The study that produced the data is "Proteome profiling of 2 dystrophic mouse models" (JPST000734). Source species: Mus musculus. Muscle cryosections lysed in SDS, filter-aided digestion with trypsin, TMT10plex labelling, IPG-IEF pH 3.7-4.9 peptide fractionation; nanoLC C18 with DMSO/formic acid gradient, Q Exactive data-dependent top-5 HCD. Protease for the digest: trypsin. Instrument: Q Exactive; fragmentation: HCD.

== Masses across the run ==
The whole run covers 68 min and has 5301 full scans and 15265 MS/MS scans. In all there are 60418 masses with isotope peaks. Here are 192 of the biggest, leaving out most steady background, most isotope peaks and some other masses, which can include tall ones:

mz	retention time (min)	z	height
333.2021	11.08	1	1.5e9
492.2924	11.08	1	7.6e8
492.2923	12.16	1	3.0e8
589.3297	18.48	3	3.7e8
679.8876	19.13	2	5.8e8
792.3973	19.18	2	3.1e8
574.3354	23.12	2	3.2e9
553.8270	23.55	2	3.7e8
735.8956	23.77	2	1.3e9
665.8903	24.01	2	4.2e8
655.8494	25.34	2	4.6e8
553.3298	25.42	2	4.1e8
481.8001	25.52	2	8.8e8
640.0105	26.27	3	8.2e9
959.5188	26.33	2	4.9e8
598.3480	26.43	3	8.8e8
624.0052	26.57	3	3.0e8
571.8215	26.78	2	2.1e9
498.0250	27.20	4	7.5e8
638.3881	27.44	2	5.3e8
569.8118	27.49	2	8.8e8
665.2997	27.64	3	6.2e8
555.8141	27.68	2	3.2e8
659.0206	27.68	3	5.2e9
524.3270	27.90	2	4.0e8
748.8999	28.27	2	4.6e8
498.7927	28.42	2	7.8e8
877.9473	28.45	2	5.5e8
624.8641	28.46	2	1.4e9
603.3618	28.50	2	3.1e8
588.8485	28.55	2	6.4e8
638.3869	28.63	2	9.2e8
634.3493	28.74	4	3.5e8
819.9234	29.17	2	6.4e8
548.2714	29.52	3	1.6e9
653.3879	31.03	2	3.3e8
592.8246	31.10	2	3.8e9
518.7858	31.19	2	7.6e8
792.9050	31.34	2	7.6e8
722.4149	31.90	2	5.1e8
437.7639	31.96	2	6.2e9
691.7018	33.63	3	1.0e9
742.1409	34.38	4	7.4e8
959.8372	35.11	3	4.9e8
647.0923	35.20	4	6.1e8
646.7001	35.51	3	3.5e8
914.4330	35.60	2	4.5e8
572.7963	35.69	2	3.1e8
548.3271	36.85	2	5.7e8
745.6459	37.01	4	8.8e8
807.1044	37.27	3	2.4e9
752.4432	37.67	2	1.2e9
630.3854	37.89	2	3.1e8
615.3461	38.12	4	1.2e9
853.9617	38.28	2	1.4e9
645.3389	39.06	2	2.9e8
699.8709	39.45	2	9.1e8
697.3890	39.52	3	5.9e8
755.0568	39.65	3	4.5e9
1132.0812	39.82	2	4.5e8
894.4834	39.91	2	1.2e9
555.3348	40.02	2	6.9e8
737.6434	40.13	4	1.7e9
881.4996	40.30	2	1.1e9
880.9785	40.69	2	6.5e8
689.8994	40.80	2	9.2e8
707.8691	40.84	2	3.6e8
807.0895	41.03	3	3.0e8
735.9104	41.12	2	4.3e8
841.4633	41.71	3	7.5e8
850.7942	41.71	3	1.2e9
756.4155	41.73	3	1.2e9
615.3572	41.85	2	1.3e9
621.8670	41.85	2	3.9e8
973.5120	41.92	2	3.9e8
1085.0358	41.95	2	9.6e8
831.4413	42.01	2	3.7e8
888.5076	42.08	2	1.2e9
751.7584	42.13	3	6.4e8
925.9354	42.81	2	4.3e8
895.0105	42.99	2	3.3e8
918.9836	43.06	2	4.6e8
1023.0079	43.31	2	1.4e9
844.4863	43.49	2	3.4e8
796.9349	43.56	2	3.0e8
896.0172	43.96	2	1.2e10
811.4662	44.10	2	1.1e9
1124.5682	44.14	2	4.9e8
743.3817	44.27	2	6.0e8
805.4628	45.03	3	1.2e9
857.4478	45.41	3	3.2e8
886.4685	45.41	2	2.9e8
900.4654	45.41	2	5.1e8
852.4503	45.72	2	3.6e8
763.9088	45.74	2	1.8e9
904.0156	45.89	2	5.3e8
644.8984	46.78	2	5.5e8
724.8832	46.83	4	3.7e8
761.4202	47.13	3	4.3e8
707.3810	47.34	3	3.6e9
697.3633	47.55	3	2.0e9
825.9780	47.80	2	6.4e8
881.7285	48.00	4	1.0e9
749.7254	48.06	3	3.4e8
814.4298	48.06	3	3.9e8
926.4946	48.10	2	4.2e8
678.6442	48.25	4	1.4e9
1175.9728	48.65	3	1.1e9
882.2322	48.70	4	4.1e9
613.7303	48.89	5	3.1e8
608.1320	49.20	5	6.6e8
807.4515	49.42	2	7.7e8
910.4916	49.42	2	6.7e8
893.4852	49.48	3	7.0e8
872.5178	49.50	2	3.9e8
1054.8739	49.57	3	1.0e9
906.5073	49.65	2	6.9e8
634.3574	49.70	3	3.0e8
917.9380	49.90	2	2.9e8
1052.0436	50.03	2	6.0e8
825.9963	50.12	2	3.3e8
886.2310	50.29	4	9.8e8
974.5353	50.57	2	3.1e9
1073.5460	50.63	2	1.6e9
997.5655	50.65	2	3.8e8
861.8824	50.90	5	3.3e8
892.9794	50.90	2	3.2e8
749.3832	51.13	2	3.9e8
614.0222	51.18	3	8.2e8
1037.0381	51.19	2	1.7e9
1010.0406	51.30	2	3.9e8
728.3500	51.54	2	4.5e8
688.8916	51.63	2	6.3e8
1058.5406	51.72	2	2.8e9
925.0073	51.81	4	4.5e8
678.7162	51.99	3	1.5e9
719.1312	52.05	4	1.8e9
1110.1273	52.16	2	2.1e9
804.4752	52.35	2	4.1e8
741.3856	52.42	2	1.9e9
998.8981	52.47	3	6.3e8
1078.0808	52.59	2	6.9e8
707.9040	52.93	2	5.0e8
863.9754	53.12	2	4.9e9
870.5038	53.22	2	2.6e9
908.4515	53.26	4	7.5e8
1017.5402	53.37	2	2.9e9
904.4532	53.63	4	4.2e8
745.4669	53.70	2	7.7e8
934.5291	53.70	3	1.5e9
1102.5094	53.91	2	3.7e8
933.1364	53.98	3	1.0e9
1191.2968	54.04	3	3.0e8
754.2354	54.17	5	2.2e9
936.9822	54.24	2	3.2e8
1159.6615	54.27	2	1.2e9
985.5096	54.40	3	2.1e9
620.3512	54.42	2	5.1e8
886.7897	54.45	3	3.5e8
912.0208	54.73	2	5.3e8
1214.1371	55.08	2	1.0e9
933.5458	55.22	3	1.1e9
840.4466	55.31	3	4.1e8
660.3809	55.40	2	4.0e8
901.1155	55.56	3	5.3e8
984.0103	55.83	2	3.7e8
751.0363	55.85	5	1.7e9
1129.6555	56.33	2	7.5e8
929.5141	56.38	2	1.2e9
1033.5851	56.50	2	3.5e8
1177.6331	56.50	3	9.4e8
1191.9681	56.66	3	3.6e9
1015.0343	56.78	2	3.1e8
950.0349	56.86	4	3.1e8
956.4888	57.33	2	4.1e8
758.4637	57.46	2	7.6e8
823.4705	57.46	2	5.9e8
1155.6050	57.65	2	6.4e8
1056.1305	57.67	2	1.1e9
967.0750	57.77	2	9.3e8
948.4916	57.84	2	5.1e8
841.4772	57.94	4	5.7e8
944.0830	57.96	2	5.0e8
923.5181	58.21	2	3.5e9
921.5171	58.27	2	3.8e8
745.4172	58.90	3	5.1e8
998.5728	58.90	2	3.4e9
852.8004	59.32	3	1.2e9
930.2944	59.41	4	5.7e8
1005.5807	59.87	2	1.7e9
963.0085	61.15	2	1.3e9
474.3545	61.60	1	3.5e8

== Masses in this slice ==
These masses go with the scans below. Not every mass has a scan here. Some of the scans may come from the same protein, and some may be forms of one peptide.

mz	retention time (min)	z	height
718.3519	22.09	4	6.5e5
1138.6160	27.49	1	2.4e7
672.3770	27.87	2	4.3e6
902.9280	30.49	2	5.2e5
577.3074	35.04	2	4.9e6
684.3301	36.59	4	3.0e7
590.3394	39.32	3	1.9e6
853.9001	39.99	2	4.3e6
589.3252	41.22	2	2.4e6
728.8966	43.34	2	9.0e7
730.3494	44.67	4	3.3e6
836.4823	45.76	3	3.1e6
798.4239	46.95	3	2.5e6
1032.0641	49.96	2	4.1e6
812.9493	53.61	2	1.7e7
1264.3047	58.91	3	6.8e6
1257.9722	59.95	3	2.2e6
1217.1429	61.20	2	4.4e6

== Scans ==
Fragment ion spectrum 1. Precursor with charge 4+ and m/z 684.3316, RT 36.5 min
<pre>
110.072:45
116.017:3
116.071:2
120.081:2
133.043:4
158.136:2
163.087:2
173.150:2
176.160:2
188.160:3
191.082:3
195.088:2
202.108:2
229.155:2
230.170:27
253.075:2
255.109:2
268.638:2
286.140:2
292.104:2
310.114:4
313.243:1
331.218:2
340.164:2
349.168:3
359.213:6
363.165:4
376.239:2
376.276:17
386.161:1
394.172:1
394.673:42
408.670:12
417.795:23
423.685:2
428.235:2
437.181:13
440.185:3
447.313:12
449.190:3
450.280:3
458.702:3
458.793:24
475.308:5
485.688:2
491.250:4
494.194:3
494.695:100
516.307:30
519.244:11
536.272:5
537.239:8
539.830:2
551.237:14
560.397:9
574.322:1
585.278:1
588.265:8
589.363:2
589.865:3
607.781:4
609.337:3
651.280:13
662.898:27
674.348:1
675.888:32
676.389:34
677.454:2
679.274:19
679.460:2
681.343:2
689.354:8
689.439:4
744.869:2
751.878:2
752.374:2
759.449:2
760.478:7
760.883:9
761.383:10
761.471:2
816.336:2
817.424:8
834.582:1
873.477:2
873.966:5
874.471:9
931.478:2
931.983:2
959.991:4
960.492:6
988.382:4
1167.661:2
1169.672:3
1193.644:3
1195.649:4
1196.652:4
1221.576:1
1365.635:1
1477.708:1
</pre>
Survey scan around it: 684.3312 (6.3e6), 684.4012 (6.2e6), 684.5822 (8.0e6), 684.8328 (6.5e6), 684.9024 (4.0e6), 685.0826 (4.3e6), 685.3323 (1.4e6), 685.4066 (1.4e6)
Ions assigned: no ion series assigned
Sequences that fit: unassigned

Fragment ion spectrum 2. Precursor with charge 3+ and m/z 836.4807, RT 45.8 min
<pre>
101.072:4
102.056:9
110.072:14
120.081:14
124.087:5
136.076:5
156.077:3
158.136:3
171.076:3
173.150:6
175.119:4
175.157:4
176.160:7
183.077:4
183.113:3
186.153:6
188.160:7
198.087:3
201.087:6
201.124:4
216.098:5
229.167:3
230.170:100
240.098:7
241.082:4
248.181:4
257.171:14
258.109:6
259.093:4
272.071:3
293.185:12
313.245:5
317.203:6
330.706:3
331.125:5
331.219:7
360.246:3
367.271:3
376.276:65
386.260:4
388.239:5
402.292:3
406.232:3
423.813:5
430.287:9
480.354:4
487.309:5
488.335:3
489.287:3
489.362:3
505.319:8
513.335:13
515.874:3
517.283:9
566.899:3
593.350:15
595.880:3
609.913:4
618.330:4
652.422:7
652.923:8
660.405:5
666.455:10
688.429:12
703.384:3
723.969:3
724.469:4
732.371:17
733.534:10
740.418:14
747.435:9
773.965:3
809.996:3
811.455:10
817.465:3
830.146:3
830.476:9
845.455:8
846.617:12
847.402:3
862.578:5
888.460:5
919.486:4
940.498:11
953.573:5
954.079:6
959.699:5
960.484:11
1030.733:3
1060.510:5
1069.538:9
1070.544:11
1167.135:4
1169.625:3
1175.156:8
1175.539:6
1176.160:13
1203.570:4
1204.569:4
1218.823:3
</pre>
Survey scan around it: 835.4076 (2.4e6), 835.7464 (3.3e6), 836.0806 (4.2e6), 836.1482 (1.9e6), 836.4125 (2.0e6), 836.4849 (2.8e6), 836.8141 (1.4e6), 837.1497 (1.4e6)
Ions assigned:
m/z 101.072: Q immonium
m/z 102.056: E immonium
m/z 230.170: intact tag
m/z 317.203: b1
m/z 360.246: a2
m/z 376.276: y1
m/z 388.239: b2
m/z 487.309: y2-H2O
m/z 488.335: y4++
m/z 489.287: a3
m/z 505.319: y2
m/z 517.283: b3
m/z 595.880: y6++
m/z 618.330: b4
m/z 652.422: y7++
m/z 652.923: y7++ iso1
m/z 732.371: b5
m/z 773.965: y9++
m/z 817.465: a6
m/z 845.455: b6
m/z 862.578: y3
m/z 960.484: b7
m/z 1203.570: b9
m/z 1204.569: b9 iso1
Sequences that fit:
  [TMT6plex]-SAETNIDQDITNLK[TMT6plex]EK[TMT6plex] isolated at M+1 (fairly high, 90%)

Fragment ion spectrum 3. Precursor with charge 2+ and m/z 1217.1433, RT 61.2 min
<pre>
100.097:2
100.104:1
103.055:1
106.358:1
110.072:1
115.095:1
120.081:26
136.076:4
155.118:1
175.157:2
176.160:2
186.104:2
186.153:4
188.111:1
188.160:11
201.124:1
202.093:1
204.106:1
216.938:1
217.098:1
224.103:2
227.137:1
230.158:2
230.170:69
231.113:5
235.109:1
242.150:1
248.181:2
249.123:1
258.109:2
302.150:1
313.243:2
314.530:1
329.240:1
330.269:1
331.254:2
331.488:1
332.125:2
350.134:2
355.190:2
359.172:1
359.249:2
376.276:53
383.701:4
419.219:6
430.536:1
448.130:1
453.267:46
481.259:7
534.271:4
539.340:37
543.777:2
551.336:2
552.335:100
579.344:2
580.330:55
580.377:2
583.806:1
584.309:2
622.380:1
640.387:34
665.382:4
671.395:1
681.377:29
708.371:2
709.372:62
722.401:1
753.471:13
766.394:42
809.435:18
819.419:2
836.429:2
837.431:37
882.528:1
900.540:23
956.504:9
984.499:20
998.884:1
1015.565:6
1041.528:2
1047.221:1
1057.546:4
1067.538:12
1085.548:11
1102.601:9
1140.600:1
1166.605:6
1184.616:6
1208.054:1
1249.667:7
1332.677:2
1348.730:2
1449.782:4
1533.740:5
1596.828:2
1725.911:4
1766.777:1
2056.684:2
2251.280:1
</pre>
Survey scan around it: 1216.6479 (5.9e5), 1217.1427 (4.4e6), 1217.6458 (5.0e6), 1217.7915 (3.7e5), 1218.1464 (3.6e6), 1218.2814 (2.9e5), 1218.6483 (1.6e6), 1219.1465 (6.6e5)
Ions assigned:
m/z 120.081: F immonium
m/z 136.076: Y immonium
m/z 201.124: internal TV
m/z 217.098: internal FS-H2O
m/z 230.170: intact tag
m/z 231.113: internal FT-H2O
m/z 235.109: internal FS
m/z 249.123: internal FT
m/z 258.109: internal EGA
m/z 332.125: internal FSD-H2O
m/z 350.134: internal FSD
m/z 359.249: y1-NH3
m/z 376.276: y1
m/z 453.267: a3
m/z 481.259: b3
m/z 539.340: y2
m/z 552.335: a4
m/z 580.330: b4
m/z 622.380: y3-H2O
m/z 640.387: y3
m/z 681.377: a5
m/z 709.372: b5
m/z 753.471: y4
m/z 766.394: b6
m/z 809.435: a7
m/z 819.419: b7-H2O
m/z 837.431: b7
m/z 882.528: y5-H2O
m/z 900.540: y5
m/z 956.504: a8
m/z 984.499: b8
m/z 1015.565: y6
m/z 1057.546: a9
m/z 1067.538: b9-H2O
m/z 1085.548: b9
m/z 1102.601: y7
m/z 1166.605: b10-H2O
m/z 1184.616: b10
m/z 1249.667: y8
m/z 1348.730: y9
m/z 1449.782: y10
m/z 1533.740: b13
Sequences that fit:
  [TMT6plex]-N[Ammonia-loss]GPVEGAFTVFSDFLTYK[TMT6plex] (medium, 70%)

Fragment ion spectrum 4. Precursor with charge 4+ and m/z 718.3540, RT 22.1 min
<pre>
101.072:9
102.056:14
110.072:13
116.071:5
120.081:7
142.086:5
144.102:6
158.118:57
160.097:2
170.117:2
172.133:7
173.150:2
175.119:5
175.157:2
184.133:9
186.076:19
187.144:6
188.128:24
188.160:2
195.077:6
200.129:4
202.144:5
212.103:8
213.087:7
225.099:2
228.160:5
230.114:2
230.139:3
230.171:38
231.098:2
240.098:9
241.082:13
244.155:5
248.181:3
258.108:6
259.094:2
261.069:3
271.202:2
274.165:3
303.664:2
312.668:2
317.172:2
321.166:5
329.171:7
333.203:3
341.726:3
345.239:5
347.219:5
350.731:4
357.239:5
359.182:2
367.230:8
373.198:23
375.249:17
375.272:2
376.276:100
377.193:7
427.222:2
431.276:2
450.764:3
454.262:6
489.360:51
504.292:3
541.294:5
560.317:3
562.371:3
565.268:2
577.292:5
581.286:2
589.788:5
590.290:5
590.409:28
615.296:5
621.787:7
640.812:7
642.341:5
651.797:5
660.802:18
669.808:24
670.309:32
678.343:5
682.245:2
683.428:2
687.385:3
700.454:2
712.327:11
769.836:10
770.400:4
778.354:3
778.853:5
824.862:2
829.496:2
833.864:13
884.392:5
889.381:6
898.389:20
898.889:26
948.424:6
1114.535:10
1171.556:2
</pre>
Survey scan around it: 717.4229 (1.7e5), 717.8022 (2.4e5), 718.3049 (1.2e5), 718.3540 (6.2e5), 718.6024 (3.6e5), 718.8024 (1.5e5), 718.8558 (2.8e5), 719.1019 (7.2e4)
Ions assigned:
m/z 101.072: Q immonium
m/z 102.056: E immonium
m/z 110.072: H immonium
m/z 230.171: intact tag
m/z 312.668: b4-H2O++
m/z 350.731: y4-H2O++
m/z 367.230: b1
m/z 376.276: y1
m/z 377.193: b5-NH3++
m/z 427.222: b6-H2O++
m/z 454.262: b2
m/z 489.360: y2
m/z 541.294: b3
m/z 590.409: y3
m/z 642.341: b4
m/z 700.454: y4-H2O
m/z 712.327: b11++
m/z 769.836: b12++
m/z 770.400: b5
m/z 824.862: b13-H2O++
m/z 829.496: y5-H2O
m/z 833.864: b13++
m/z 889.381: b14-H2O++
m/z 898.389: b14++
m/z 898.889: b14++ iso1
m/z 1114.535: b8
m/z 1171.556: b9
Sequences that fit:
  [TMT6plex]-HSSTQTQDGHDDQEVEEQTLK[TMT6plex] (high, 99%)

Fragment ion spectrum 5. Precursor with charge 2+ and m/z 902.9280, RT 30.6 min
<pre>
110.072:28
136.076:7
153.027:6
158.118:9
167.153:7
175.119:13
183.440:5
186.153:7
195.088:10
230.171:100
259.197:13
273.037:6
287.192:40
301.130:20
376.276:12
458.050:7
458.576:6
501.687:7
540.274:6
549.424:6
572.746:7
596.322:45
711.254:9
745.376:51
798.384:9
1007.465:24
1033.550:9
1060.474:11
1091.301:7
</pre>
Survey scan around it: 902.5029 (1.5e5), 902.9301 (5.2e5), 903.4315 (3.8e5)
Ions assigned:
m/z 110.072: H immonium
m/z 136.076: Y immonium
m/z 175.119: y1
m/z 195.088: internal HG
m/z 230.171: intact tag
m/z 259.197: a1
m/z 287.192: b1
m/z 301.130: internal YH
m/z 596.322: b4
m/z 745.376: y7
m/z 798.384: b6
m/z 1007.465: y9
m/z 1060.474: b8
Sequences that fit:
  [TMT6plex]-GPPDSDFDGGVYHGR (fairly high, 90%)

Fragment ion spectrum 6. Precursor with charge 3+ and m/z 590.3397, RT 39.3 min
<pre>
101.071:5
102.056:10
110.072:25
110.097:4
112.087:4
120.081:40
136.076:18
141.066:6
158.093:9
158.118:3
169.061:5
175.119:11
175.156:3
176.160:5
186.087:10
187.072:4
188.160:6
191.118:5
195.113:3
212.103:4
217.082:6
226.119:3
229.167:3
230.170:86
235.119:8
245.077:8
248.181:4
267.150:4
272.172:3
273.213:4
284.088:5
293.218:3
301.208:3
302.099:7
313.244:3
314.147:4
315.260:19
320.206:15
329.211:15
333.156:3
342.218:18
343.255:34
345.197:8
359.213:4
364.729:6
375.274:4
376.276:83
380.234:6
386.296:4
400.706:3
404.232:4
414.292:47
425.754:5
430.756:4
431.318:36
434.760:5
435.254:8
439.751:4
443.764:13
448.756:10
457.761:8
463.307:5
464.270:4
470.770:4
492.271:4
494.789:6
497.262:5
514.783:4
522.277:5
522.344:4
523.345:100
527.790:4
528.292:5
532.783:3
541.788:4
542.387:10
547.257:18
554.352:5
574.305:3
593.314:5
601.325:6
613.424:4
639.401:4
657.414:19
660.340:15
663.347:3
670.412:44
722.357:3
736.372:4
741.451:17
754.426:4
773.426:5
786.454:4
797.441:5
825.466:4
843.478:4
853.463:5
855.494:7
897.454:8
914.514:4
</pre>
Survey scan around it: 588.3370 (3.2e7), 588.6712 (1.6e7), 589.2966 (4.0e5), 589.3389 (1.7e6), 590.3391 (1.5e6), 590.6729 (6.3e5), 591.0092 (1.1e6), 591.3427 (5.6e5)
Ions assigned:
m/z 102.056: E immonium
m/z 120.081: F immonium
m/z 230.170: intact tag
m/z 284.088: internal DEG-H2O
m/z 302.099: internal DEG
m/z 314.147: internal GANA
m/z 320.206: b4-H2O++
m/z 329.211: b4++
m/z 333.156: internal NAF
m/z 376.276: y1
m/z 448.756: b7-H2O++
m/z 457.761: b7++
m/z 514.783: b8++
m/z 523.345: y2
m/z 541.788: b9-NH3++
m/z 542.387: b3
m/z 639.401: b4-H2O
m/z 657.414: b4
m/z 670.412: y3
m/z 741.451: y4
m/z 786.454: b5
m/z 825.466: b6-H2O
m/z 843.478: b6
m/z 855.494: y5
m/z 914.514: b7
Sequences that fit:
  IAK[TMT6plex]DEGANAFFK[TMT6plex] (high, 99%)

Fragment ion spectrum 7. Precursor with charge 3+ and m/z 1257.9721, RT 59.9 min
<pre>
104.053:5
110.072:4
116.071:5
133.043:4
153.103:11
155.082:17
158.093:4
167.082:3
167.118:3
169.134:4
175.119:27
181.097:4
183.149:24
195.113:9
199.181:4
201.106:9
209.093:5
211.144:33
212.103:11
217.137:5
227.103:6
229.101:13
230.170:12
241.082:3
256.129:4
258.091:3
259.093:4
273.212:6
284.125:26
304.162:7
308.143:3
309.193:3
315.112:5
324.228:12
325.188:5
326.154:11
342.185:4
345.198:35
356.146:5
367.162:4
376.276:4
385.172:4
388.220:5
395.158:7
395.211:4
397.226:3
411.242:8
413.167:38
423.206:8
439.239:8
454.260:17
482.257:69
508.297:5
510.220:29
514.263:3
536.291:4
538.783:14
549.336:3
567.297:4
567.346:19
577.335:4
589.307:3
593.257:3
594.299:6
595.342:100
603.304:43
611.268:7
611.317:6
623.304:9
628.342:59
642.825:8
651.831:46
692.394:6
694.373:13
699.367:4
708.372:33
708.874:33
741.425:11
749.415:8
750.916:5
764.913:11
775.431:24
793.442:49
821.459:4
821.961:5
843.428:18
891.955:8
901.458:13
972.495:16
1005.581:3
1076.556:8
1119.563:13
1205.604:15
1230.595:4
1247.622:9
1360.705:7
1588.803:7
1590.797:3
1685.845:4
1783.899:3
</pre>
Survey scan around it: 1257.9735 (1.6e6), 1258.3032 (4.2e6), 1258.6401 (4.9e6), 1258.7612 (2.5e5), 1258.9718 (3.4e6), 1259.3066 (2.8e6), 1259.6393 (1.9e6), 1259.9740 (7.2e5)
Ions assigned:
m/z 104.053: M immonium
m/z 110.072: H immonium
m/z 133.043: C(cam) immonium
m/z 155.082: internal PG
m/z 158.093: y1-NH3
m/z 167.118: internal PP-CO
m/z 175.119: y1
m/z 183.149: internal LP-CO
m/z 195.113: internal PP
m/z 201.106: internal PM-CO
m/z 209.093: internal EP-H2O
m/z 211.144: internal LP
m/z 212.103: internal PN
m/z 227.103: internal EP
m/z 229.101: internal PM
m/z 230.170: intact tag
m/z 241.082: internal EE-H2O
m/z 256.129: internal TPG
m/z 259.093: internal EE
m/z 284.125: internal PGE
m/z 304.162: y2
m/z 315.112: internal C[Carbamidomethyl]GP
m/z 324.228: internal PLI
m/z 325.188: internal LPN
m/z 326.154: internal PPM
m/z 342.185: internal PMI
m/z 345.198: b1
m/z 356.146: internal EEP
m/z 385.172: internal TPGE
m/z 388.220: b5-H2O++
m/z 397.226: b5++
m/z 413.167: internal PGEE
m/z 423.206: internal PPPM
m/z 439.239: internal PPMI
m/z 454.260: a2
m/z 482.257: b2
m/z 510.220: internal PGEEP
m/z 514.263: y4-NH3
m/z 536.291: internal PPPMI
m/z 538.783: b8++
m/z 567.297: internal PPMIQ
m/z 567.346: a3
m/z 577.335: b3-H2O
m/z 594.299: b9-H2O++
m/z 595.342: b3
m/z 603.304: b9++
m/z 611.268: internal PTPGEE
m/z 611.317: y5-NH3
m/z 623.304: internal PGEEPL
m/z 628.342: y5
m/z 642.825: b10-H2O++
m/z 651.831: b10++
m/z 692.394: b4
m/z 699.367: b11-H2O++
m/z 708.372: b11++
m/z 708.874: b11++ iso1
m/z 741.425: y6
m/z 764.913: b12++
m/z 775.431: b5-H2O
m/z 793.442: b5
m/z 821.459: b13++
m/z 821.961: b13++ iso1
m/z 843.428: y14++
m/z 891.955: y15++
m/z 901.458: y7
m/z 972.495: y8
m/z 1076.556: b8
m/z 1119.563: y9
m/z 1205.604: b9
m/z 1230.595: y10-NH3
m/z 1247.622: y10
m/z 1360.705: y11
m/z 1588.803: y13
m/z 1685.845: y14
Sequences that fit:
  [TMT6plex]-DHLPTPGEEPLILMC[Carbamidomethyl]GPPPMIQFAC[Carbamidomethyl]LPNLER (high, 99%)

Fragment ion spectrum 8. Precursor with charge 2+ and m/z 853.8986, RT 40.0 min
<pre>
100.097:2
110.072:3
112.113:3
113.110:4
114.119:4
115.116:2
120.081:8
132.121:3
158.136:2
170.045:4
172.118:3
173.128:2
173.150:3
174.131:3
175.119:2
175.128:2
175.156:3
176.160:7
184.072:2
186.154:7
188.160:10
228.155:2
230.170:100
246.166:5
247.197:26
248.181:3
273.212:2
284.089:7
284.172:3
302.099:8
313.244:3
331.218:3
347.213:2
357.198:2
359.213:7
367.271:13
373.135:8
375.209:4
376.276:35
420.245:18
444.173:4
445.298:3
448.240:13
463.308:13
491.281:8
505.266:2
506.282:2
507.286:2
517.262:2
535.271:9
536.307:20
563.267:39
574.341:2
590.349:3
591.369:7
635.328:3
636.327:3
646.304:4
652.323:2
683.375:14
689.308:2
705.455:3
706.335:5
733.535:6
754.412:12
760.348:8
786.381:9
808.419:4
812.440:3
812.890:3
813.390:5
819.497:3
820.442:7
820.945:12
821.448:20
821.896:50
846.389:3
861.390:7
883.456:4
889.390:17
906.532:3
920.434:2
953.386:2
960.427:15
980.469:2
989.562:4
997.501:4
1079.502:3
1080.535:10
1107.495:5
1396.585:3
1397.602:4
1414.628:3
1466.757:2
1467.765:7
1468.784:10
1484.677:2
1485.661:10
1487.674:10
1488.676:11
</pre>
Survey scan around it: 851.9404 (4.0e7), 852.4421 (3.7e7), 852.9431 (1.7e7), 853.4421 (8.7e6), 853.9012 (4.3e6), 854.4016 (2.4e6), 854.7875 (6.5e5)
Ions assigned:
m/z 120.081: F immonium
m/z 230.170: intact tag
m/z 376.276: y1
m/z 420.245: a1
m/z 448.240: b1
m/z 535.271: a2
m/z 536.307: y2
m/z 563.267: b2
m/z 646.304: b3-CH4SO
m/z 683.375: y3
m/z 754.412: y4
m/z 760.348: b4-CH4SO
m/z 821.896: p-CH4SO++
m/z 883.456: y5
m/z 889.390: b5-CH4SO
m/z 953.386: b5
m/z 960.427: b6-CH4SO
m/z 980.469: y6-NH3
m/z 997.501: y6
m/z 1080.535: y7-CH4SO
m/z 1107.495: b7-CH4SO
Sequences that fit:
  [TMT6plex]-W[Dioxidation]DM[Oxidation]NEAFC[Carbamidomethyl]K[TMT6plex] (fairly high, 90%)

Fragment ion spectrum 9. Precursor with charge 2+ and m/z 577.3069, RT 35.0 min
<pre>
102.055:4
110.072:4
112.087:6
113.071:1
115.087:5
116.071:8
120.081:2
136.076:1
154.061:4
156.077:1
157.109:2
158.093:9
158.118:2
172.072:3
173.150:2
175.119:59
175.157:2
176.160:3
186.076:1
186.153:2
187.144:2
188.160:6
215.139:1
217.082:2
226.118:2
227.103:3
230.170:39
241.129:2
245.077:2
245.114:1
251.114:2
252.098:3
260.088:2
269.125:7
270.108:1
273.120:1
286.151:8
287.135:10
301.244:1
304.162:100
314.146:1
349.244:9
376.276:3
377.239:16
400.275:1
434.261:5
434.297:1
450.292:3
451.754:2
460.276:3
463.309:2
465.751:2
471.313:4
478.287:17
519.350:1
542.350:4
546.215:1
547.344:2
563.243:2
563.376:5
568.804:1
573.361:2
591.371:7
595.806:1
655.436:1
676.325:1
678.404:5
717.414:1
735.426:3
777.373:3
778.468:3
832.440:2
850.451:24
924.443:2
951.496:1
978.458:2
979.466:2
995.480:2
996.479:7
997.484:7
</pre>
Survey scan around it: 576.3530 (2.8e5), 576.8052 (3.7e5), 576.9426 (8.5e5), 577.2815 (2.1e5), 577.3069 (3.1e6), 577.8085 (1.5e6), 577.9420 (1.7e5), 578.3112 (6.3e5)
Ions assigned:
m/z 102.055: E immonium
m/z 112.087: R-NH3 immonium
m/z 120.081: F immonium
m/z 157.109: y1-H2O
m/z 158.093: y1-NH3
m/z 175.119: y1
m/z 187.144: internal TI-CO
m/z 215.139: internal TI
m/z 217.082: internal DE-CO
m/z 230.170: intact tag
m/z 245.077: internal DE
m/z 260.088: internal SGD
m/z 273.120: y5-H2O++
m/z 286.151: y2-H2O
m/z 287.135: y2-NH3
m/z 304.162: y2
m/z 349.244: a1
m/z 377.239: b1
m/z 450.292: a2
m/z 460.276: b2-H2O
m/z 478.287: b2
m/z 546.215: y5-NH3
m/z 563.243: y5
m/z 563.376: a3
m/z 573.361: b3-H2O
m/z 591.371: b3
m/z 676.325: y6
m/z 678.404: b4
m/z 717.414: b5-H2O
m/z 735.426: b5
m/z 777.373: y7
m/z 832.440: b6-H2O
m/z 850.451: b6
Sequences that fit:
  [TMT6plex]-FTISGDER (high, 99%)

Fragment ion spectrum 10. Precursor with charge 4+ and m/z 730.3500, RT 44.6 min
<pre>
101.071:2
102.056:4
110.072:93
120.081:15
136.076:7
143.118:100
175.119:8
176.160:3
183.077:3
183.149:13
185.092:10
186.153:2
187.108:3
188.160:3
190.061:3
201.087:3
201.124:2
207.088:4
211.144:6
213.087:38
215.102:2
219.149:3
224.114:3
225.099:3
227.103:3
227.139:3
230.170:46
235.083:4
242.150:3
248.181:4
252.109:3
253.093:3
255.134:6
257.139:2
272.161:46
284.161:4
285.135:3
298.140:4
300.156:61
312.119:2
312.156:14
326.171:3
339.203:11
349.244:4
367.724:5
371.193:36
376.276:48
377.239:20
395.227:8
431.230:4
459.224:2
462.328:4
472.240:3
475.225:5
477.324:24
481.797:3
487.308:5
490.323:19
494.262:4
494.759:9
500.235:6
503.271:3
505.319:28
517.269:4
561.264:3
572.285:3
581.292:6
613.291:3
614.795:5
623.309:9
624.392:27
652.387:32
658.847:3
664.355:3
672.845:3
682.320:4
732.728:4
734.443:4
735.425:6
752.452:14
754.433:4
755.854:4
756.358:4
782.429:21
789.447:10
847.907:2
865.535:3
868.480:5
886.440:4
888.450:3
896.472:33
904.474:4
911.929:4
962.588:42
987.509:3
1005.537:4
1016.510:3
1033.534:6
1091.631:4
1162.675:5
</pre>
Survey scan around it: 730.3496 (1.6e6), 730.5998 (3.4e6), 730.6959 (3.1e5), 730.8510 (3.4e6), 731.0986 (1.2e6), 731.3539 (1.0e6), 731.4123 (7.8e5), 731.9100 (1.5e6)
Ions assigned:
m/z 102.056: E immonium
m/z 110.072: H immonium
m/z 120.081: F immonium
m/z 136.076: Y immonium
m/z 230.170: intact tag
m/z 312.156: internal PDV
m/z 349.244: a1
m/z 376.276: y1
m/z 377.239: b1
m/z 395.227: y4++
m/z 459.224: internal PDVF
m/z 462.328: a2
m/z 487.308: y2-H2O
m/z 490.323: b2
m/z 505.319: y2
m/z 517.269: b6++
m/z 561.264: y7-NH3++
m/z 581.292: y8-CH4SO++
m/z 613.291: y8++
m/z 614.795: b8-NH3++
m/z 623.309: b8++
m/z 652.387: y3
m/z 672.845: b9++
m/z 754.433: a4
m/z 782.429: b4
m/z 789.447: y4
m/z 868.480: a5
m/z 896.472: b5
m/z 904.474: y5
m/z 987.509: y6-CH4SO
m/z 1005.537: a6
m/z 1016.510: b6-NH3
m/z 1033.534: b6
Sequences that fit:
  [TMT6plex]-FIYENHPDVFSDSSM[Oxidation]DHFQ[Deamidated]K[TMT6plex] (high, 99%)

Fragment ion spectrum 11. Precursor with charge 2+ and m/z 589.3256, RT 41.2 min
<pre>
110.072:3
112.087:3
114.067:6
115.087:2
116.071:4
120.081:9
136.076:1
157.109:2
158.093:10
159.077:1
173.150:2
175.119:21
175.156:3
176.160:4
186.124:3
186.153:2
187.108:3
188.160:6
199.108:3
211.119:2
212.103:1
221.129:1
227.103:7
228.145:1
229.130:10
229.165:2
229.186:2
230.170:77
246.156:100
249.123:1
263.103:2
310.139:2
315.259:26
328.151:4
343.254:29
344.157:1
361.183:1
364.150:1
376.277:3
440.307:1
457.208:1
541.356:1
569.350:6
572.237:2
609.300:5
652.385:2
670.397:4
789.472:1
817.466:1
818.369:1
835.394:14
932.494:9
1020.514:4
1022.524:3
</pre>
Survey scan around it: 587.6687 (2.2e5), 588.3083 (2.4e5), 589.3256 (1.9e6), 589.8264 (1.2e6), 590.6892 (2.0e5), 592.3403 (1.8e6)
Ions assigned:
m/z 112.087: R-NH3 immonium
m/z 120.081: F immonium
m/z 157.109: y1-H2O
m/z 158.093: y1-NH3
m/z 175.119: y1
m/z 199.108: internal PE-CO
m/z 221.129: internal TF-CO
m/z 227.103: internal PE
m/z 228.145: y2-H2O
m/z 229.130: y2-NH3
m/z 230.170: intact tag
m/z 246.156: y2
m/z 249.123: internal TF
m/z 263.103: internal FD
m/z 310.139: internal PET-H2O
m/z 315.259: a1
m/z 328.151: internal PET
m/z 343.254: b1
m/z 344.157: y3-NH3
m/z 361.183: y3
m/z 364.150: internal TFD
m/z 440.307: b2
m/z 541.356: a3
m/z 569.350: b3
m/z 609.300: y5
m/z 652.385: b4-H2O
m/z 670.397: b4
m/z 789.472: a5
m/z 817.466: b5
m/z 818.369: y7-NH3
m/z 835.394: y7
m/z 932.494: b6
Sequences that fit:
  [TMT6plex]-LPETFDAR (high, 99%)

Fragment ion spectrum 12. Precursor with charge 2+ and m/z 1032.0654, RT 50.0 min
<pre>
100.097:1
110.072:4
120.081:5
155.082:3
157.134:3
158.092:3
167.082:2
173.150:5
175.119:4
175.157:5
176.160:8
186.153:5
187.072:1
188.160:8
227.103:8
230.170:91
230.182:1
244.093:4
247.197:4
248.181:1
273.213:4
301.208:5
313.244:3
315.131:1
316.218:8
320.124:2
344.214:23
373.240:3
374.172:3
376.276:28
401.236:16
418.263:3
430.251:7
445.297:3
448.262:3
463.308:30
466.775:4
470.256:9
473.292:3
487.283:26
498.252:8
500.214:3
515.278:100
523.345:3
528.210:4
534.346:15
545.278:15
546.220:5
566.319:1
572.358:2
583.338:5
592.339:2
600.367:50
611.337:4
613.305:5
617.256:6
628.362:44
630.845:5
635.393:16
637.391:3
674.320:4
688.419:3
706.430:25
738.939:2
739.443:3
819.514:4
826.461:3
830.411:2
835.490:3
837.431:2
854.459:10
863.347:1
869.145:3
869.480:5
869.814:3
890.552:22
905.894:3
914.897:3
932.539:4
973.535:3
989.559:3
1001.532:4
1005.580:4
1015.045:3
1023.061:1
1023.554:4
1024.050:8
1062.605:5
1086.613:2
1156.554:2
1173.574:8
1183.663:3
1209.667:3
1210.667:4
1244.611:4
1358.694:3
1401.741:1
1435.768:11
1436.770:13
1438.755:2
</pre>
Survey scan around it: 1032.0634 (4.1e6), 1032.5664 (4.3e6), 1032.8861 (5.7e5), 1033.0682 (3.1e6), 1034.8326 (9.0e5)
Ions assigned:
m/z 120.081: F immonium
m/z 187.072: internal DA
m/z 227.103: internal PE
m/z 230.170: intact tag
m/z 244.093: internal GDA
m/z 316.218: a1
m/z 320.124: internal FGD
m/z 344.214: b1
m/z 373.240: a2
m/z 374.172: internal PEF
m/z 376.276: y1
m/z 401.236: b2
m/z 445.297: y2-H2O
m/z 463.308: y2
m/z 487.283: a3
m/z 498.252: b3-NH3
m/z 515.278: b3
m/z 534.346: y3
m/z 546.220: internal PEFGD
m/z 600.367: a4
m/z 611.337: b4-NH3
m/z 617.256: internal PEFGDA
m/z 628.362: b4
m/z 635.393: y4
m/z 688.419: y5-H2O
m/z 706.430: y5
m/z 819.514: y6
m/z 826.461: a6
m/z 837.431: b6-NH3
m/z 854.459: b6
m/z 890.552: y7
m/z 973.535: a7
m/z 1001.532: b7
m/z 1005.580: y8
m/z 1023.061: p-H2O++
m/z 1023.554: p-NH3++
m/z 1024.050: p-NH3++ iso1
m/z 1062.605: y9
m/z 1156.554: b9-NH3
m/z 1173.574: b9
m/z 1209.667: y10
m/z 1210.667: y10 iso1
m/z 1244.611: b10
m/z 1435.768: y12
m/z 1436.770: y12 iso1
Sequences that fit:
  [TMT6plex]-NGNLPEFGDAIATASK[TMT6plex] (high, 99%)

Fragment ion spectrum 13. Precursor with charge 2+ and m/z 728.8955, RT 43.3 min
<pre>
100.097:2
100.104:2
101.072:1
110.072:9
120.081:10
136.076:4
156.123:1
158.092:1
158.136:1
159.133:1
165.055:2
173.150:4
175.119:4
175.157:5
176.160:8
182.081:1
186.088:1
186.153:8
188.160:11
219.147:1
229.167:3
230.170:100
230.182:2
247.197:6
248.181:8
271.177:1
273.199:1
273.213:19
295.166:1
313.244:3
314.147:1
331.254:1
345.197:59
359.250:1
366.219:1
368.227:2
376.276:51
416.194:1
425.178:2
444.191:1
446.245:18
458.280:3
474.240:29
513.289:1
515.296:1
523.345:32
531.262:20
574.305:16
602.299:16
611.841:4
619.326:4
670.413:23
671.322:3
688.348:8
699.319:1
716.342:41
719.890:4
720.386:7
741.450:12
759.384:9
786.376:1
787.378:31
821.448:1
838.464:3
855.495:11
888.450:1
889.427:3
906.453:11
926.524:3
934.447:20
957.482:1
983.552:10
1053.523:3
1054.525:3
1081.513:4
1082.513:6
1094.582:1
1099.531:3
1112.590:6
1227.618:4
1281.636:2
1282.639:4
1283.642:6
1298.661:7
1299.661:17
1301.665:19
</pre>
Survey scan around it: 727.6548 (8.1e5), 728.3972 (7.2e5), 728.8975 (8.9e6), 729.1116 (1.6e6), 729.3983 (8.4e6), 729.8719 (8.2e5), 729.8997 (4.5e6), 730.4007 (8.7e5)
Relative to scan 6, this peptide measures about 312.22 Da lighter. The peaks in common include scan 6's y1, y2, y3, y4 and y5. Shifted by that mass: scan 6's b4 to 345.197 (b1 here), b5 to 474.240 (b2 here), b6 to 531.262 (b3 here), b7 to 602.299 (b4 here).
Ions assigned:
m/z 120.081: F immonium
m/z 158.092: internal AN-CO
m/z 186.088: internal AN
m/z 230.170: intact tag
m/z 314.147: internal GANA
m/z 345.197: b1
m/z 359.250: y1-NH3
m/z 376.276: y1
m/z 446.245: a2
m/z 474.240: b2
m/z 523.345: y2
m/z 531.262: b3
m/z 574.305: a4
m/z 602.299: b4
m/z 670.413: y3
m/z 688.348: a5
m/z 699.319: b5-NH3
m/z 716.342: b5
m/z 719.890: p-H2O++
m/z 720.386: p-NH3++
m/z 741.450: y4
m/z 759.384: a6
m/z 787.378: b6
m/z 838.464: y5-NH3
m/z 855.495: y5
m/z 906.453: a7
m/z 926.524: y6
m/z 934.447: b7
m/z 983.552: y7
m/z 1053.523: a8
m/z 1054.525: a8 iso1
m/z 1081.513: b8
m/z 1094.582: y8-H2O
m/z 1112.590: y8
Sequences that fit:
  [TMT6plex]-DEGANAFFK[TMT6plex] (high, 99%)

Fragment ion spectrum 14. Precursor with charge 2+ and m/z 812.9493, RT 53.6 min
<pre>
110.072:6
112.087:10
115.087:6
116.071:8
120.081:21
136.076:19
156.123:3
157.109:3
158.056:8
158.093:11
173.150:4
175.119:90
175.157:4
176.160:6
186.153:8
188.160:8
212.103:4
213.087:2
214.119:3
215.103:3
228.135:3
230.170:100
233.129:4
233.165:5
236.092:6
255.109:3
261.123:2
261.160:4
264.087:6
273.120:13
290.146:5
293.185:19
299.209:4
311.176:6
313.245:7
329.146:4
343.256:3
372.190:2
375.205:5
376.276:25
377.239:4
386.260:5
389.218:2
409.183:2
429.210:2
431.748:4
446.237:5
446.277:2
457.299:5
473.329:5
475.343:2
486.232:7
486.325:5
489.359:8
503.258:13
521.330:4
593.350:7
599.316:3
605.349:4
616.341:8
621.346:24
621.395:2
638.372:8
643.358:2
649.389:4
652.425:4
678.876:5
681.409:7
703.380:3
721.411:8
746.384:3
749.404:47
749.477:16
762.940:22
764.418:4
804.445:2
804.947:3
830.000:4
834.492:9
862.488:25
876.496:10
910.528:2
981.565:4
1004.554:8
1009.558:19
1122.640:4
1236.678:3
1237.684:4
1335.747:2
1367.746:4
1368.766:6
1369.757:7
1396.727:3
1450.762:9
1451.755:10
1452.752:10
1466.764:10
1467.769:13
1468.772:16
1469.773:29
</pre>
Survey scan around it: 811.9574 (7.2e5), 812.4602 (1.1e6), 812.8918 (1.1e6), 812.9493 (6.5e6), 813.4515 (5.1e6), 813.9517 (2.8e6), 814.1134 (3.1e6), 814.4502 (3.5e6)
Ions assigned:
m/z 112.087: R-NH3 immonium
m/z 120.081: F immonium
m/z 136.076: Y immonium
m/z 157.109: y1-H2O
m/z 158.093: y1-NH3
m/z 175.119: y1
m/z 214.119: internal GGV
m/z 215.103: internal VD
m/z 228.135: internal LGG
m/z 230.170: intact tag
m/z 233.165: internal IF-CO
m/z 261.160: internal IF
m/z 273.120: y2-NH3
m/z 290.146: y2
m/z 329.146: internal GGVD
m/z 372.190: y3-NH3
m/z 375.205: internal FLGG
m/z 389.218: y3
m/z 429.210: y4-NH3
m/z 446.237: y4
m/z 486.232: y5-NH3
m/z 503.258: y5
m/z 593.350: a2
m/z 599.316: y6-NH3
m/z 616.341: y6
m/z 621.346: b2
m/z 721.411: a3
m/z 746.384: y7-NH3
m/z 749.404: b3
m/z 834.492: a4
m/z 862.488: b4
m/z 876.496: y8
m/z 981.565: a5
m/z 1004.554: y9
m/z 1009.558: b5
m/z 1122.640: b6
m/z 1236.678: b8
m/z 1335.747: b9
Sequences that fit:
  [TMT6plex]-YK[Succinyl]QIFLGGVDR (fairly high, 90%)

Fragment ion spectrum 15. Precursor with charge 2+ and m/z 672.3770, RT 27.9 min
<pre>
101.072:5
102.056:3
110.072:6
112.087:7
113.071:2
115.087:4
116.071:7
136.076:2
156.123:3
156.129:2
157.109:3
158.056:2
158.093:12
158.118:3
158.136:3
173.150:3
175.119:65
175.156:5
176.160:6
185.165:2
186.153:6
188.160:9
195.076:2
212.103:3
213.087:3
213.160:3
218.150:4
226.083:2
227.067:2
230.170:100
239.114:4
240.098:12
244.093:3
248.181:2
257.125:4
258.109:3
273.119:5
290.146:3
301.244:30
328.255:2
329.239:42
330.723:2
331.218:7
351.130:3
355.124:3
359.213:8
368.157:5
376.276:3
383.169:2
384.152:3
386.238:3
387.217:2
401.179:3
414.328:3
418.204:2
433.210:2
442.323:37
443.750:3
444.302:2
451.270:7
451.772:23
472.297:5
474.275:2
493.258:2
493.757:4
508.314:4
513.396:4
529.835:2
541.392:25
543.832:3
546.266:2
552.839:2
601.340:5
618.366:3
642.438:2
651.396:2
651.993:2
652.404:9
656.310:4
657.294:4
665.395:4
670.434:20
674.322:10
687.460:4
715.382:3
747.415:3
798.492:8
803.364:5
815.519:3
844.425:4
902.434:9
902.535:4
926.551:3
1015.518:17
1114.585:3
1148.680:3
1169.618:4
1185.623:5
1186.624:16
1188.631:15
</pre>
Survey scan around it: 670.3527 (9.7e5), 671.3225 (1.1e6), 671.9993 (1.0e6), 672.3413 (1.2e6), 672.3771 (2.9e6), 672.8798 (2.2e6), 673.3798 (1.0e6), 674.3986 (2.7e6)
Ions assigned:
m/z 101.072: Q immonium
m/z 102.056: E immonium
m/z 112.087: R-NH3 immonium
m/z 157.109: y1-H2O
m/z 158.093: y1-NH3
m/z 175.119: y1
m/z 185.165: internal LV-CO
m/z 213.160: internal LV
m/z 230.170: intact tag
m/z 240.098: internal EQ-H2O
m/z 244.093: internal QD
m/z 257.125: internal QQ
m/z 258.109: internal EQ
m/z 273.119: y2-NH3
m/z 290.146: y2
m/z 301.244: a1
m/z 329.239: b1
m/z 401.179: y3-NH3
m/z 414.328: a2
m/z 418.204: y3
m/z 442.323: b2
m/z 513.396: a3
m/z 541.392: b3
m/z 546.266: y4
m/z 642.438: a4
m/z 656.310: y5-H2O
m/z 657.294: y5-NH3
m/z 670.434: b4
m/z 674.322: y5
m/z 798.492: b5
m/z 803.364: y6
m/z 902.434: y7
m/z 926.551: b6
m/z 1015.518: y8
Sequences that fit:
  [TMT6plex]-VLVEQQQDR (high, 99%)

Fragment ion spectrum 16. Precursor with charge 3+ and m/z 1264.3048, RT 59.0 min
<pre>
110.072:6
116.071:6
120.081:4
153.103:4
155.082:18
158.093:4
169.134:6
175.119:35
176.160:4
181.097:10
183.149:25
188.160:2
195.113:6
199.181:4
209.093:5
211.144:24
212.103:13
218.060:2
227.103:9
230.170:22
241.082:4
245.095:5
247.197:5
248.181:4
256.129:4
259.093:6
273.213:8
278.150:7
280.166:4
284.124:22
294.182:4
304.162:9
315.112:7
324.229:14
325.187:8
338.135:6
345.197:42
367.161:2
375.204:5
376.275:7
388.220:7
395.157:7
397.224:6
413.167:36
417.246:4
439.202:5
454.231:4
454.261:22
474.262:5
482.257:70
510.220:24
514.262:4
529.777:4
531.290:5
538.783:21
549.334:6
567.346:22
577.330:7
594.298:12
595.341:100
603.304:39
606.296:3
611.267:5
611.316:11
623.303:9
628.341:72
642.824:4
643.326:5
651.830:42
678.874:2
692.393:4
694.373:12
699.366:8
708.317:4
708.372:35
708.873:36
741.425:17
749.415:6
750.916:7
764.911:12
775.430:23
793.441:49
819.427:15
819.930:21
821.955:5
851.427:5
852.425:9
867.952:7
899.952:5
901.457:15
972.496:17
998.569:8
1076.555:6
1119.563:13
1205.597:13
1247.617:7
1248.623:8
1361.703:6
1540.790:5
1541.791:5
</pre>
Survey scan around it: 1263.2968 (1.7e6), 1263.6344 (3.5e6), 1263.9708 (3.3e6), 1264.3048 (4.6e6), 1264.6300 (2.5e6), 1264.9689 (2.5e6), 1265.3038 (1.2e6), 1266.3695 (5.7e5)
Ions assigned:
m/z 110.072: H immonium
m/z 120.081: F immonium
m/z 155.082: internal PG
m/z 158.093: y1-NH3
m/z 175.119: y1
m/z 183.149: internal LP-CO
m/z 195.113: internal PP
m/z 209.093: internal EP-H2O
m/z 211.144: internal LP
m/z 212.103: internal PN
m/z 218.060: internal C[Carbamidomethyl]G
m/z 227.103: internal EP
m/z 230.170: intact tag
m/z 241.082: internal EE-H2O
m/z 245.095: internal PM[Oxidation]
m/z 256.129: internal TPG
m/z 259.093: internal EE
m/z 284.124: internal PGE
m/z 304.162: y2
m/z 315.112: internal C[Carbamidomethyl]GP
m/z 324.229: internal PLI
m/z 325.187: internal LPN
m/z 345.197: b1
m/z 388.220: b5-H2O++
m/z 397.224: b5++
m/z 413.167: internal PGEE
m/z 417.246: y3
m/z 439.202: internal PPPM[Oxidation]
m/z 454.231: internal PNLE
m/z 454.261: a2
m/z 474.262: b7++
m/z 482.257: b2
m/z 510.220: internal PGEEP
m/z 514.262: y4-NH3
m/z 529.777: b8-H2O++
m/z 531.290: y4
m/z 538.783: b8++
m/z 567.346: a3
m/z 577.330: b3-H2O
m/z 594.298: b9-H2O++
m/z 595.341: b3
m/z 603.304: b9++
m/z 611.267: internal PTPGEE
m/z 611.316: y5-NH3
m/z 623.303: internal PGEEPL
m/z 628.341: y5
m/z 642.824: b10-H2O++
m/z 643.326: b10-H2O++ iso1
m/z 651.830: b10++
m/z 692.393: b4
m/z 699.366: b11-H2O++
m/z 708.372: b11++
m/z 708.873: b11++ iso1
m/z 741.425: y6
m/z 764.911: b12++
m/z 775.430: b5-H2O
m/z 793.441: b5
m/z 819.427: y14-CH4SO++
m/z 819.930: y14-CH4SO++ iso1
m/z 851.427: y14++
m/z 867.952: y15-CH4SO++
m/z 899.952: y15++
m/z 901.457: y7
m/z 972.496: y8
m/z 1076.555: b8
m/z 1119.563: y9
m/z 1205.597: b9
m/z 1247.617: y10
m/z 1248.623: y10 iso1
m/z 1540.790: y13-CH4SO
m/z 1541.791: y13-CH4SO iso1
Sequences that fit:
  [TMT6plex]-DHLPTPGEEPLILMC[Carbamidomethyl]GPPPM[Oxidation]IQFAC[Carbamidomethyl]LPNLER isolated at M+3 (fairly high, 85%)

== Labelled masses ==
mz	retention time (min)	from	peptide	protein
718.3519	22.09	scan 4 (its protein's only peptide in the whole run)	[TMT6plex]-HSSTQTQDGHDDQEVEEQTLK[TMT6plex]	Akap9 (rests on one peptide)
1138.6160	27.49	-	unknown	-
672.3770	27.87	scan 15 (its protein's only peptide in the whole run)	[TMT6plex]-VLVEQQQDR	Ddi2 (rests on one peptide)
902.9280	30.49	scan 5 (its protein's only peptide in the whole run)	[TMT6plex]-GPPDSDFDGGVYHGR	Ube2j1 (rests on one peptide)
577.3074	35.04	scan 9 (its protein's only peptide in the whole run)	[TMT6plex]-FTISGDER	Naaa (rests on one peptide)
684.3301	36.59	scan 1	unknown	-
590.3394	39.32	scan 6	IAK[TMT6plex]DEGANAFFK[TMT6plex]	Slc25a4
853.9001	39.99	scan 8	[TMT6plex]-W[Dioxidation]DM[Oxidation]NEAFC[Carbamidomethyl]K[TMT6plex]	Dst
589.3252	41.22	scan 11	[TMT6plex]-LPETFDAR	Ctsb
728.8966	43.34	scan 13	[TMT6plex]-DEGANAFFK[TMT6plex]	Slc25a4
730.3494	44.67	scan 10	[TMT6plex]-FIYENHPDVFSDSSM[Oxidation]DHFQ[Deamidated]K[TMT6plex]	Myoz1
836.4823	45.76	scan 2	[TMT6plex]-SAETNIDQDITNLK[TMT6plex]EK[TMT6plex] isolated at M+1	Dst
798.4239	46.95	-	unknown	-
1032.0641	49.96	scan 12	[TMT6plex]-NGNLPEFGDAIATASK[TMT6plex]	Tln1
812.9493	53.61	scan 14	[TMT6plex]-YK[Succinyl]QIFLGGVDR	Slc25a4
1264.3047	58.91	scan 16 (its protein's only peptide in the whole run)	[TMT6plex]-DHLPTPGEEPLILMC[Carbamidomethyl]GPPPM[Oxidation]IQFAC[Carbamidomethyl]LPNLER isolated at M+3	Cyb5r3 (rests on one peptide)
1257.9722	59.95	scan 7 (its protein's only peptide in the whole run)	[TMT6plex]-DHLPTPGEEPLILMC[Carbamidomethyl]GPPPMIQFAC[Carbamidomethyl]LPNLER	Cyb5r3 (rests on one peptide)
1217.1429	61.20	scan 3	[TMT6plex]-N[Ammonia-loss]GPVEGAFTVFSDFLTYK[TMT6plex] (uncertain)	Ctsb, if the peptide is right

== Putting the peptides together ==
- Scans 2 and 8: 2 peptides of Dystonin (Dst, Q91ZU6). These scans cover residues 2085-2093 and 6382-6397 of its 7393 residues.
- Scans 6, 13 and 14: 3 peptides of ADP/ATP translocase 1 (Slc25a4, P48962). These scans cover residues 95-105 and 261-272 of its 298 residues.